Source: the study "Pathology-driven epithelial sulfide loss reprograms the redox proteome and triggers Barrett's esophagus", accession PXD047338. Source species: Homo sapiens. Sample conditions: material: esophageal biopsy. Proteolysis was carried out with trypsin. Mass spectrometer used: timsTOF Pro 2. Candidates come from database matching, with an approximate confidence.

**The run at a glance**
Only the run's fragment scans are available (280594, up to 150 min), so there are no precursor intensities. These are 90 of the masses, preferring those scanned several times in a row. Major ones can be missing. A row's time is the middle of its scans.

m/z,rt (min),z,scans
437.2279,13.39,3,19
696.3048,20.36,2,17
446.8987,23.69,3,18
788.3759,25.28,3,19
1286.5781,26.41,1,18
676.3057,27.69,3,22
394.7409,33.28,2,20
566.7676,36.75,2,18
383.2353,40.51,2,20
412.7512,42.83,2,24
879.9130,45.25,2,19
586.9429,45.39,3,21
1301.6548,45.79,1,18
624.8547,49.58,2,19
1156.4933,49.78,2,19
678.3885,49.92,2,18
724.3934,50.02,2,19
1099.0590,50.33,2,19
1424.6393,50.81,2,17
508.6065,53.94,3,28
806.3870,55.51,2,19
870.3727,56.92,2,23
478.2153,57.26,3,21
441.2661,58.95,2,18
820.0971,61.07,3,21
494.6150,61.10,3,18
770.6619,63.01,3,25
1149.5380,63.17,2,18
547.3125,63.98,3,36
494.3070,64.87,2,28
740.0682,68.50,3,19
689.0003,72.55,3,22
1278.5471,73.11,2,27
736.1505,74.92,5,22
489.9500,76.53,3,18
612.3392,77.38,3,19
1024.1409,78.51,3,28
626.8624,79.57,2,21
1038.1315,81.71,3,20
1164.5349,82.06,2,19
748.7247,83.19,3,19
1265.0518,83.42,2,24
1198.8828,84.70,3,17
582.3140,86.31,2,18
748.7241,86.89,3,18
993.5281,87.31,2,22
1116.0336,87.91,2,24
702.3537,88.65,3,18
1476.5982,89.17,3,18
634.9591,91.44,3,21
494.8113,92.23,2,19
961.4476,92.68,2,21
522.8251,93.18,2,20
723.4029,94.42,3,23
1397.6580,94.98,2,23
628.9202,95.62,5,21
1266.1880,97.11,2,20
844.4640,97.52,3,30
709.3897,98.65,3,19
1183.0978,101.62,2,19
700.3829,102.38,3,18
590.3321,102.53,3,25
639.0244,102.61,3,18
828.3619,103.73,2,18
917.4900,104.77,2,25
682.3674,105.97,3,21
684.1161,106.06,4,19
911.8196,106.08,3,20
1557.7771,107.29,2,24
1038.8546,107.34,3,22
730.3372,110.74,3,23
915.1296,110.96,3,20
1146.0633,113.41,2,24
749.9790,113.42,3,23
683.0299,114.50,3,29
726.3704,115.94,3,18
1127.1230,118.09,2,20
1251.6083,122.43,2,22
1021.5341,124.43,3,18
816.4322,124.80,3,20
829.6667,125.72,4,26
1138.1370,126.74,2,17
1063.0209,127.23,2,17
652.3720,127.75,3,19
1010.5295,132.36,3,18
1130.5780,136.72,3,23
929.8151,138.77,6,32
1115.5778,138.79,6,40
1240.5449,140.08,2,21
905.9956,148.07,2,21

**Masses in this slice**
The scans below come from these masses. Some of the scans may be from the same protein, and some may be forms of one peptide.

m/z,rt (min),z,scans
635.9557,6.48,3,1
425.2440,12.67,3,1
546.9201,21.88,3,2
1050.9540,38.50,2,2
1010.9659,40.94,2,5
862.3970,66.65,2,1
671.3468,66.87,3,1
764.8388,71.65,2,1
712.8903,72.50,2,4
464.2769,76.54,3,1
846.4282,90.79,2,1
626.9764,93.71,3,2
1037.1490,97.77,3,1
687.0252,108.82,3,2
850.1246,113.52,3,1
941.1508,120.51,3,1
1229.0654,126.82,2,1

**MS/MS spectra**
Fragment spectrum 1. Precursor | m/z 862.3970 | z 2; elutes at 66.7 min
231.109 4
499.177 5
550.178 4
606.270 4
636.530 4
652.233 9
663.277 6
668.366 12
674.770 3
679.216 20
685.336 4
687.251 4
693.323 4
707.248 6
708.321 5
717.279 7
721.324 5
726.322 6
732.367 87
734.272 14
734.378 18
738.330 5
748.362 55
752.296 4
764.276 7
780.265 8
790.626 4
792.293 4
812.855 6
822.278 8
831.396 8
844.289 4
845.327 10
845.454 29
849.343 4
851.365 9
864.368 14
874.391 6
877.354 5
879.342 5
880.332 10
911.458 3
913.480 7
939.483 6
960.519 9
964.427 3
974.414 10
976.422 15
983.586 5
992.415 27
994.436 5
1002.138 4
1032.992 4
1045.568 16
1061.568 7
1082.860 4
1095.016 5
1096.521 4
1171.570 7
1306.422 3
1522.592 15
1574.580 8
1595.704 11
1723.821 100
Sequence: GAEEM(+31.99)ETVIPVDVM(+15.99)R (confidence 40%)
Fragment matches:
- 732.367: y6
- 845.454: y7
- 992.415: b9
- 679.216: b6
- 1045.568: y9
- 668.366: y6-CH4SO
- 1595.704: y13
- 974.414: b9-H2O
- 780.265: b7
- 879.342: b8
- 550.178: b5
- 964.427: a9

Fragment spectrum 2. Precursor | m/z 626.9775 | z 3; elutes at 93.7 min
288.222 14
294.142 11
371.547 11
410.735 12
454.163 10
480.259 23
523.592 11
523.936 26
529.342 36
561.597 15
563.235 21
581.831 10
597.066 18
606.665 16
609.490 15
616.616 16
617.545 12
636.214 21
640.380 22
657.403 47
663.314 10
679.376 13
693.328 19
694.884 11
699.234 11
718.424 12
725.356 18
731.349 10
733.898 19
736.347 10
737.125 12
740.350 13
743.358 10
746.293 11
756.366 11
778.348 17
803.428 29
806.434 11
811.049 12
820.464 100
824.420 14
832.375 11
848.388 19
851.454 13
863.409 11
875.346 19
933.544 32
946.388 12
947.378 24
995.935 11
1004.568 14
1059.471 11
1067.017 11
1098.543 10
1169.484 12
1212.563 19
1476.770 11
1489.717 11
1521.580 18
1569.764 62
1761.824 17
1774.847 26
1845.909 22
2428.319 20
Sequence: NPVPAQDEALYQQLLR with an aluminium ion in place of three protons (+23.958 Da) (unlocalised) (confidence 40%)
Fragment matches:
- 820.464: y6
- 657.403: y5
- 529.342: y4
- 933.544: y7
- 803.428: y6-NH3
- 640.380: y5-NH3
- 636.214: int(PAQD(+23.96)EA)
- 875.346: b8
- 1004.568: y8
- 946.388: b9
- 410.735: y6^2
- 294.142: b3-NH3
- 1059.471: b10
- 523.592: y13^3
- 746.293: b7
- 736.347: y12^2

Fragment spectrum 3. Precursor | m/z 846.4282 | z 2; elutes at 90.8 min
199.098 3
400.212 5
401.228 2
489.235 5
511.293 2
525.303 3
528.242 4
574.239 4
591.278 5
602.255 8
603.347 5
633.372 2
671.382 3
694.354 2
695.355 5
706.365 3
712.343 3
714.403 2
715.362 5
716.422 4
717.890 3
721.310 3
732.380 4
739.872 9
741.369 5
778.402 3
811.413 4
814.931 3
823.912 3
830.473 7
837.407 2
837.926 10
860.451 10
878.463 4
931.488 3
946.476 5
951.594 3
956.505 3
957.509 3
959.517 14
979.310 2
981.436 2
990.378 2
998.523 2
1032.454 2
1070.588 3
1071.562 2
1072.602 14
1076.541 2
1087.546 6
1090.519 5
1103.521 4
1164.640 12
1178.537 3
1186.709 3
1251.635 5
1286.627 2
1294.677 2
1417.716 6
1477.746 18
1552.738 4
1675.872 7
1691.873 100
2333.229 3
Sequence: M(+15.99)GAGSSIIENLQSQLK (confidence 90%)
Fragment matches:
- 1691.873: prec
- 1072.602: y9
- 959.517: y8
- 837.926: prec-NH3^2
- 602.255: b7-H2O
- 830.473: y7
- 603.347: y5

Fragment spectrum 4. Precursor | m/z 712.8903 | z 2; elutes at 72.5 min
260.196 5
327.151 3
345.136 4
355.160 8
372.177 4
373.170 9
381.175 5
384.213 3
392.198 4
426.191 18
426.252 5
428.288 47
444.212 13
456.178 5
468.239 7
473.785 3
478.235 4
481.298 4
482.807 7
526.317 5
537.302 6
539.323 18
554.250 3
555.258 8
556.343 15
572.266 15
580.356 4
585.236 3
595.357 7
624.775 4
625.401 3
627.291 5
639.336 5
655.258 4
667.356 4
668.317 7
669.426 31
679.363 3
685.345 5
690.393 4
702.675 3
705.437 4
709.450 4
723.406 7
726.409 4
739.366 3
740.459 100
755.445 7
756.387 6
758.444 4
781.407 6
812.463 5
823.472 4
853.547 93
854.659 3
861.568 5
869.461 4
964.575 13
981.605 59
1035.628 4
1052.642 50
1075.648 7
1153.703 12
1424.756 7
Sequence: no reliable match
Part of the spectrum fits: GDVTAQIALQPALK [z=2] - y2 260.196, b4 373.170, y4 428.288, b5 444.212, y5 556.343, b6 572.266, y6 669.426, b8 756.387, y8 853.547, y9 981.605, y10 1052.642

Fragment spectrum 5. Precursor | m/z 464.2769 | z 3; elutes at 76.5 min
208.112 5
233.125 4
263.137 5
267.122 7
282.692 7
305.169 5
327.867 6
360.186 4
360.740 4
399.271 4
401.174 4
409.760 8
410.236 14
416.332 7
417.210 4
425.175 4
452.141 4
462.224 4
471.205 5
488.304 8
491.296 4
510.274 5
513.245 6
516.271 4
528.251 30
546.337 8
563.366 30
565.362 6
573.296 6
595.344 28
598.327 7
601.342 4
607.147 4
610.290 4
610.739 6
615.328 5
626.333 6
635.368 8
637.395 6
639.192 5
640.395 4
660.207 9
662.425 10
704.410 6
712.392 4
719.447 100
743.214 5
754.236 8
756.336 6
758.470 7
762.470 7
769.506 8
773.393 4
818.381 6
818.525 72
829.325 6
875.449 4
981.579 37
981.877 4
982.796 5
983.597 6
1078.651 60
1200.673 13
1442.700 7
Sequence: LAQPYVGVFLKR (confidence 99%)
Fragment matches:
- 719.447: y6
- 818.525: y7
- 1078.651: y9
- 981.579: y8
- 563.366: y4
- 595.344: y10-NH3^2
- 410.236: b4
- 662.425: y5
- 546.337: y4-NH3
- 409.760: y7^2
- 573.296: b5
- 263.137: int(YV)
- 399.271: y3-NH3
- 417.210: int(PYVG)
- 491.296: y8^2
- 360.186: int(PYV)

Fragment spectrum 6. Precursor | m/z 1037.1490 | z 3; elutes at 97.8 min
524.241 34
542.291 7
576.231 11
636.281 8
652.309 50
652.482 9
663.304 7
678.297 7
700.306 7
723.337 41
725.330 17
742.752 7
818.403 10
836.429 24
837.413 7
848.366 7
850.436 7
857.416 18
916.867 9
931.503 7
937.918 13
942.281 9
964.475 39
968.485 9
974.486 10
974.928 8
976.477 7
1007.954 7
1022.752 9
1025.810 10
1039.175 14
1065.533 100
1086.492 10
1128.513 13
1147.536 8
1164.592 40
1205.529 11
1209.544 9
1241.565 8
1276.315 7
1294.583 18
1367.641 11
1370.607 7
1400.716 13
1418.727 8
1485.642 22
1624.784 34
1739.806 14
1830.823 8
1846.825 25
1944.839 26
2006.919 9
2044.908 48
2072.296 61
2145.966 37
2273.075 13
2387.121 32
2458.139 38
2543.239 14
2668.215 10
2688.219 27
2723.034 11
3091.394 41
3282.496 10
Sequence: IM(+15.99)DPYKASYGVEDPEYAVTQLAQTTM(+15.99)R (confidence 99%)
Fragment matches:
- 1065.533: y9
- 652.309: y5
- 2044.908: b18
- 723.337: y6
- 1164.592: y10
- 964.475: y8
- 2458.139: b22
- 2145.966: b19
- 524.241: y4
- 1624.784: y14
- 2387.121: b21
- 836.429: y7
- 1485.642: b13
- 1739.806: y15
- 1128.513: b20-H2O^2
- 937.918: b16^2
- 1367.641: y24^2
- 818.403: y7-H2O
- 2006.919: y18-H2O
- 1241.565: b11
- 636.281: b5
- 1370.607: b12

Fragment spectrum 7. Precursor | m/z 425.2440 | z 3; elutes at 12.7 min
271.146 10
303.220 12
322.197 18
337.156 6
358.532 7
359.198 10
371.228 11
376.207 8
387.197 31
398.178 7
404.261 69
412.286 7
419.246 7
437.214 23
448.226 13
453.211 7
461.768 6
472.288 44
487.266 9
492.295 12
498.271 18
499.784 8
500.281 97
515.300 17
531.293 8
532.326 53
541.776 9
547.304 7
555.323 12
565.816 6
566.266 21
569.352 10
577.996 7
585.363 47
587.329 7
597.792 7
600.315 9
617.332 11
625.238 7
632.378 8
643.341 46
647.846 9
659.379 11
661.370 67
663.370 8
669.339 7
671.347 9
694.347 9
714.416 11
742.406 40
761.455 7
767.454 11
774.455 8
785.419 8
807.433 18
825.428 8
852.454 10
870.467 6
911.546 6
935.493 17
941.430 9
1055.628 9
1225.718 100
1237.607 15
Sequence: TRELIEQTKR (confidence 99%)
Fragment matches:
- 500.281: b4
- 404.261: y3
- 661.370: y5
- 532.326: y4
- 643.341: y5-H2O
- 472.288: a4
- 742.406: b6
- 387.197: b3
- 515.300: y4-NH3
- 714.416: a6
- 852.454: b7-H2O
- 359.198: a3
- 774.455: y6
- 499.784: y8-H2O^2
- 419.246: prec-H2O^3
- 870.467: b7

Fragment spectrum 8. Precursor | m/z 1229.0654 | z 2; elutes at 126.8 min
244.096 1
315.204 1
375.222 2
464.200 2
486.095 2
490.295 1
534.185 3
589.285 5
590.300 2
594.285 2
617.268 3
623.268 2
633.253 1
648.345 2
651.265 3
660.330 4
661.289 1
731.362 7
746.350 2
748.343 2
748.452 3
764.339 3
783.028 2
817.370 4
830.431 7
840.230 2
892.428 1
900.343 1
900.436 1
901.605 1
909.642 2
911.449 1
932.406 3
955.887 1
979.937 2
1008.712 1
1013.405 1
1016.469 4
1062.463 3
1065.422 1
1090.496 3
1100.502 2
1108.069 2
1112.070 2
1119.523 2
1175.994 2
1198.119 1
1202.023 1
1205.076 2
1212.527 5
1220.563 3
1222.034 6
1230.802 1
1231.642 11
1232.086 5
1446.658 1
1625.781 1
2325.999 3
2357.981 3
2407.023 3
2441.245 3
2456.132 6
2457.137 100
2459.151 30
Sequence: TASEM(+31.99)VLADDNFSTIVAAVEEGR (confidence 40%)
Fragment matches:
- 2457.137: prec
- 830.431: y8
- 731.362: y7
- 589.285: y5
- 660.330: y6
- 817.370: b8-H2O
- 651.265: b6
- 1090.496: y20-H2O^2
- 1220.563: prec-NH3^2
- 764.339: b7
- 534.185: b5-H2O
- 932.406: b9-H2O
- 746.350: b7-H2O
- 623.268: a6
- 633.253: b6-H2O
- 1065.422: b10

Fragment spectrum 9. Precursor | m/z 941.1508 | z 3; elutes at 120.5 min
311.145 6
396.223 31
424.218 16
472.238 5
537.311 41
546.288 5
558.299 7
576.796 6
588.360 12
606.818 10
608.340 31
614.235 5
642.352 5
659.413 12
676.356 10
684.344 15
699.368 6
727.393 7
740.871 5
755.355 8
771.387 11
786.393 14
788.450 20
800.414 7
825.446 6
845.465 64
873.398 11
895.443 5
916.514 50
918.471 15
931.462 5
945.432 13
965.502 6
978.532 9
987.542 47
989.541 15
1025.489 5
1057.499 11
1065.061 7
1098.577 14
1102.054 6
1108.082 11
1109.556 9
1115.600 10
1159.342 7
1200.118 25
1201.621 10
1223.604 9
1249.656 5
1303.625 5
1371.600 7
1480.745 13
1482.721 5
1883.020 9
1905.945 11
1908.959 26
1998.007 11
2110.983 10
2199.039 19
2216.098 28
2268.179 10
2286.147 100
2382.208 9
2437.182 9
Sequence: no confident match

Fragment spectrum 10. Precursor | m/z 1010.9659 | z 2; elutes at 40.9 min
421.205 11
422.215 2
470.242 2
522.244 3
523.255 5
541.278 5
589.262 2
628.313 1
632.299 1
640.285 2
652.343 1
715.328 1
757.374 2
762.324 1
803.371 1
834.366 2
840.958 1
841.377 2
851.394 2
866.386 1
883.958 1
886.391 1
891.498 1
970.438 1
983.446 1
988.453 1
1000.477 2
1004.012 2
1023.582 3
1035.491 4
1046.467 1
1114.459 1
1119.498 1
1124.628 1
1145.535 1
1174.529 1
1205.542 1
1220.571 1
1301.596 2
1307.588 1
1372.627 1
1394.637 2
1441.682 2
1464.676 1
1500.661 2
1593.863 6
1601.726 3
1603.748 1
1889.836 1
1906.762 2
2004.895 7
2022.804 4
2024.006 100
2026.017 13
Sequence: AAQQAASSSGQGQQAQTPTGF (confidence 90%)
Fragment matches:
- 421.205: y4
- 523.255: b6-H2O
- 541.278: b6
- 470.242: b5
- 841.377: b10-H2O
- 970.438: b11-NH3
- 1145.535: y11-NH3
- 628.313: b7
- 715.328: b8
- 632.299: y6-H2O

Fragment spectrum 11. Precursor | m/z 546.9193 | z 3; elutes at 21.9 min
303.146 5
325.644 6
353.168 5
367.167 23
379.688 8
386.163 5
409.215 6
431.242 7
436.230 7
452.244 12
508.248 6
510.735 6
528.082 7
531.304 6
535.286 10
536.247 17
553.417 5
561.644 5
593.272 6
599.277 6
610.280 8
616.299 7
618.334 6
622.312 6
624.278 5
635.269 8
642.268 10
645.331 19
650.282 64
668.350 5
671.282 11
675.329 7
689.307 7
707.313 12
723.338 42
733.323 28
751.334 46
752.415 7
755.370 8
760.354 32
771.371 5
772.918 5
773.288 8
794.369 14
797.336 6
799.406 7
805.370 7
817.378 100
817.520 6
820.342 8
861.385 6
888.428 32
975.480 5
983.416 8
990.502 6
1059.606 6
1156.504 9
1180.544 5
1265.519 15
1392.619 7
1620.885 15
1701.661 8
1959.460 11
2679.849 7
Sequence: YRESNTAGN(+0.98)DVFHK (confidence 99%)
Fragment matches:
- 817.378: y7
- 650.282: b5
- 751.334: b6
- 723.338: a6
- 760.354: y6
- 888.428: y8
- 733.323: b6-H2O
- 367.167: b6-H2O^2
- 645.331: y5
- 536.247: b4
- 431.242: y3
- 861.385: b8-H2O
- 508.248: a4
- 325.644: b5^2
- 303.146: b2-NH3

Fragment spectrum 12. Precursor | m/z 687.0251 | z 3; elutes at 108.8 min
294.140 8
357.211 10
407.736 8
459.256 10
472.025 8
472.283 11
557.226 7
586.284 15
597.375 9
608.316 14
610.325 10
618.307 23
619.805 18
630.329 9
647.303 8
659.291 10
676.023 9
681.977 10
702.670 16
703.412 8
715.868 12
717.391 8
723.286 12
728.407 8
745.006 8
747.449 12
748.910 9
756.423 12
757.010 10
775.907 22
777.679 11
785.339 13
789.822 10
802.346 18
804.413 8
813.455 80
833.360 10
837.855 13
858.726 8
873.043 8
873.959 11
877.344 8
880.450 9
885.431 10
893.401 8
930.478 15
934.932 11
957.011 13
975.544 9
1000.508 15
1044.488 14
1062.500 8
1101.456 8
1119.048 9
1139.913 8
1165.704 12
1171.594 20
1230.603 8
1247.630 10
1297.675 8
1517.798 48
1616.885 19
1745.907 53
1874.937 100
Sequence: ALEEVPIHIEDPPFPSLR (confidence 90%)
Fragment matches:
- 1874.937: y16
- 813.455: y7
- 1745.907: y15
- 1517.798: y13
- 472.283: y4

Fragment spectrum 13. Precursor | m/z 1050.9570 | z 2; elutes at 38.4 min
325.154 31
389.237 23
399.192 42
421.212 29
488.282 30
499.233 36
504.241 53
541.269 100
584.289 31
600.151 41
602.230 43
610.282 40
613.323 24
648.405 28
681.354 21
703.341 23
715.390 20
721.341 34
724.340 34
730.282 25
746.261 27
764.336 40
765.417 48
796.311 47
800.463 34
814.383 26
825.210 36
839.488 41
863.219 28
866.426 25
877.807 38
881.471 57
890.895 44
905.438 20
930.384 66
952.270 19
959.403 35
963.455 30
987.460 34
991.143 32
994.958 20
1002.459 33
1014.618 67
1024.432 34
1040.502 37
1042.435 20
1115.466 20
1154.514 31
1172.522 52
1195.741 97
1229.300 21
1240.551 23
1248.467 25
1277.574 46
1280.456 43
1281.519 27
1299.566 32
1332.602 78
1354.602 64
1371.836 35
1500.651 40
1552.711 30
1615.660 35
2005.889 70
Sequence: AAQQAASSSGQGQQAQT(+79.97)PTGF (confidence 85%)
Fragment matches:
- 541.269: b6
- 1354.602: b15-NH3
- 504.241: y5-H3PO4
- 1172.522: b13
- 602.230: y5
- 399.192: b4
- 987.460: b11
- 1154.514: b13-H2O
- 421.212: y4
- 1281.519: y12-H2O
- 730.282: y6
- 703.341: y7-H3PO4
- 1042.435: prec-NH3^2

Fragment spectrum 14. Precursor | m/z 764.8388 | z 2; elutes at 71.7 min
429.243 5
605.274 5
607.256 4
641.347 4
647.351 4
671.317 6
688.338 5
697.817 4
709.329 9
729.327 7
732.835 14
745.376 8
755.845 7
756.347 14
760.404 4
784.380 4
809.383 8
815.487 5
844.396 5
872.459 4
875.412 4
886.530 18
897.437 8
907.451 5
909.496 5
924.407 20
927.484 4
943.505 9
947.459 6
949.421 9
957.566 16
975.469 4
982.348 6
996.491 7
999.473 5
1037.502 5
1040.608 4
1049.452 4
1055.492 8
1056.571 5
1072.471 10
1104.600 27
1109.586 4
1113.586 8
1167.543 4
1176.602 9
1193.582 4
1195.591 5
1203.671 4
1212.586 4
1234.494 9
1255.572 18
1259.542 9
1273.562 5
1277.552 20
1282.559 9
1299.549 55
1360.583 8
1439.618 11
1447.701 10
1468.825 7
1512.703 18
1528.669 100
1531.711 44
Sequence: APSW(+15.99)FDTGLSEM(+15.99)R (confidence 40%)
Fragment matches:
- 1528.669: prec
- 924.407: y8
- 1439.618: y12-H2O
- 809.383: y7
- 1360.583: y11
- 755.845: prec-H2O^2
- 729.327: y12^2
- 1273.562: y10
- 605.274: b5

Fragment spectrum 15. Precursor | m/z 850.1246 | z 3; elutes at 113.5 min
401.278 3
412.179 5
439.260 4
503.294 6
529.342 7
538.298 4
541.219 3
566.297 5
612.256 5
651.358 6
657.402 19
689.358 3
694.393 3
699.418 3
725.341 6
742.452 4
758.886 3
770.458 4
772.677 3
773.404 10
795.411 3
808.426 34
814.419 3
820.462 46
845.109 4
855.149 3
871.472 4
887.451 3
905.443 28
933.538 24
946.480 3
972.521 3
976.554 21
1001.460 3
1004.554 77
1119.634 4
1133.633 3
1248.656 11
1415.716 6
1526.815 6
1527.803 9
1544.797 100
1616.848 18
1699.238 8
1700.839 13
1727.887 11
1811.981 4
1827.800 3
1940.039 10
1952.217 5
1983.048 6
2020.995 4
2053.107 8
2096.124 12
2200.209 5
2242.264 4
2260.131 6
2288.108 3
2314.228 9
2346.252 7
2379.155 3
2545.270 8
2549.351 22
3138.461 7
Sequence: FSAFIKNPVPAQDEALYQQLLR (confidence 99%)
Fragment matches:
- 1544.797: b14
- 1004.554: b9
- 820.462: y6
- 808.426: b7
- 933.538: y7
- 976.554: a9
- 657.402: y5
- 2096.124: y18
- 1248.656: y10
- 1527.803: y13-NH3
- 2314.228: y20
- 529.342: y4
- 1983.048: y17
- 503.294: int(FIKN)
- 1526.815: y13-H2O
- 1415.716: b13
- 412.179: int(PAQD)
- 612.256: int(PAQDEA)
- 566.297: b5
- 538.298: a5
- 541.219: int(PAQDE)
- 401.278: y3
- 946.480: b17^2
- 1133.633: y9
- 694.393: b6

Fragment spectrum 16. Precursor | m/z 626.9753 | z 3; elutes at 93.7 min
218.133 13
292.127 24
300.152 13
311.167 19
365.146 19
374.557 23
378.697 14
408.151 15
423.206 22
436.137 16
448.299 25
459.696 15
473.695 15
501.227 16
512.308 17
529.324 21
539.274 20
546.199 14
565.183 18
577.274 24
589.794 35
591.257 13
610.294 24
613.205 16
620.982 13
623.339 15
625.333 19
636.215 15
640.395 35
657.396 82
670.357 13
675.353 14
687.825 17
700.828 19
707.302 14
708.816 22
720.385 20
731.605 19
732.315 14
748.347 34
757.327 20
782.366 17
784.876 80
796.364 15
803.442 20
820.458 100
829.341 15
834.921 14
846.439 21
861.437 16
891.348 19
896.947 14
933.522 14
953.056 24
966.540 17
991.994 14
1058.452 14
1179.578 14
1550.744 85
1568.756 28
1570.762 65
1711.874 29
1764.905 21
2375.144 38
Sequence: NPVPAQDEALYQQLLR and an aluminium ion in place of three protons (+23.958 Da), position not fixed by the fragments (confidence 40%)
Fragment matches:
- 820.458: y6
- 1550.744: y13-H2O
- 657.396: y5
- 784.876: y13^2
- 1568.756: y13
- 700.828: y11^2
- 311.167: b3
- 512.308: y4-NH3
- 436.137: int(PAQD(+23.96))
- 636.215: int(PAQD(+23.96)EA)

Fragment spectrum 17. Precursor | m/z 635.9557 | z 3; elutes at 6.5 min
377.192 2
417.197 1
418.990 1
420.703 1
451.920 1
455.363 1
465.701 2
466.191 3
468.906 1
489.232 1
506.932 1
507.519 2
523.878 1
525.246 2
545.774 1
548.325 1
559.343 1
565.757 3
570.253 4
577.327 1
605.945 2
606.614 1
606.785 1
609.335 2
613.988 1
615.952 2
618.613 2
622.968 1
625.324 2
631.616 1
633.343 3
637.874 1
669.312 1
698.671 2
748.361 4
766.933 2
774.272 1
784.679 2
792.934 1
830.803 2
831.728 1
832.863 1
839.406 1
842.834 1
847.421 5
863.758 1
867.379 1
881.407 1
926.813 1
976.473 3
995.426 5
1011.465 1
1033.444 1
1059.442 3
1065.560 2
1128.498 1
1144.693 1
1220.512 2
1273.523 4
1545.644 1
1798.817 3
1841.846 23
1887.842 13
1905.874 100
Sequence: M(+15.99)REHVM(+15.99)NEVDTNKDR (confidence 90%)
Fragment matches:
- 847.421: y7
- 1273.523: b10
- 748.361: y6
- 570.253: b4
- 1059.442: b8
- 976.473: y8
- 633.343: y5
- 465.701: b7^2
- 1220.512: y10-NH3
- 669.312: b5

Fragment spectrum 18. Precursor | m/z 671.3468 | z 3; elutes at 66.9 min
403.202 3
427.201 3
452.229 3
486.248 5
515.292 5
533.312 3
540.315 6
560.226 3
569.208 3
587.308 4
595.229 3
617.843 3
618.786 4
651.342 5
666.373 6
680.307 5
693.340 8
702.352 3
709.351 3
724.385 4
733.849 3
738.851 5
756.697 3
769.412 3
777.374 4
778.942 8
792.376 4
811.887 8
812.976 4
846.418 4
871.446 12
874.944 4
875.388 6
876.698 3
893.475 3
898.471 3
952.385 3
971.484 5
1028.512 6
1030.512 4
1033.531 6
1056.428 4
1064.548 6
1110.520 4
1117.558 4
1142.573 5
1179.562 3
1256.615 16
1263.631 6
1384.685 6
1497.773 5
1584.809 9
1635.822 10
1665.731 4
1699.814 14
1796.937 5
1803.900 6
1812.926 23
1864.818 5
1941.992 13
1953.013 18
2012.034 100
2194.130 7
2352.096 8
Sequence: AKLDSLQDIGM(+15.99)DHQALLK (confidence 99%)
Fragment matches:
- 2012.034: prec
- 1812.926: y16
- 1256.615: y11
- 1699.814: y15
- 871.446: b8
- 1635.822: y15-CH4SO
- 1584.809: y14
- 811.887: b15-NH3^2
- 1028.512: y9
- 1384.685: y12
- 515.292: b5
- 971.484: y8
- 486.248: y8^2
- 1497.773: y13

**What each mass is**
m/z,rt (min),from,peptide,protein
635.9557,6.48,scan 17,M(+15.99)REHVM(+15.99)NEVDTNKDR,NUCB2
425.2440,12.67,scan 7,TRELIEQTKR,THOP1
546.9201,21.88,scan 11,YRESNTAGN(+0.98)DVFHK,CLIC3
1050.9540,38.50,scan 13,AAQQAASSSGQGQQAQT(+79.97)PTGF,a variant or close relative of CSNK1A1
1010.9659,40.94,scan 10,AAQQAASSSGQGQQAQTPTGF,a variant or close relative of CSNK1A1
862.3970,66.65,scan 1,GAEEM(+31.99)ETVIPVDVM(+15.99)R (only a guess),"PARK7, if the peptide is right"
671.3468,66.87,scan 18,AKLDSLQDIGM(+15.99)DHQALLK,NUCB2
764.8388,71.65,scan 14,APSW(+15.99)FDTGLSEM(+15.99)R (only a guess),"CRYAB, if the peptide is right"
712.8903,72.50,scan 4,unlabelled,-
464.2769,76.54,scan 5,LAQPYVGVFLKR,LONP1
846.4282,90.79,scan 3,M(+15.99)GAGSSIIENLQSQLK,TMF1
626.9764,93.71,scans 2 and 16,"NPVPAQDEALYQQLLR, carrying an aluminium ion in place of three protons (+23.958 Da) at an undetermined site (only a guess)","CLIC3, if the peptide is right"
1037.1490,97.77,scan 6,IM(+15.99)DPYKASYGVEDPEYAVTQLAQTTM(+15.99)R,STOML2
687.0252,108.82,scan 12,ALEEVPIHIEDPPFPSLR,CARMIL1
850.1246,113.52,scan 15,FSAFIKNPVPAQDEALYQQLLR,CLIC3
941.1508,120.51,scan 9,unlabelled,-
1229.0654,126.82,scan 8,TASEM(+31.99)VLADDNFSTIVAAVEEGR (only a guess),"ATP2A2 (or a close relative), if the peptide is right"

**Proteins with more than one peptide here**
- Scans 11 and 15: 2 peptides of Chloride intracellular channel protein 3 (CLIC3, O95833). These scans cover residues 98-133 of its 236 residues. Scans 2 and 16 may belong here too.
- Scans 17 and 18: 2 peptides of Nucleobindin-2 (NUCB2, P80303). These scans cover residues 120-137 and 297-311 of its 420 residues.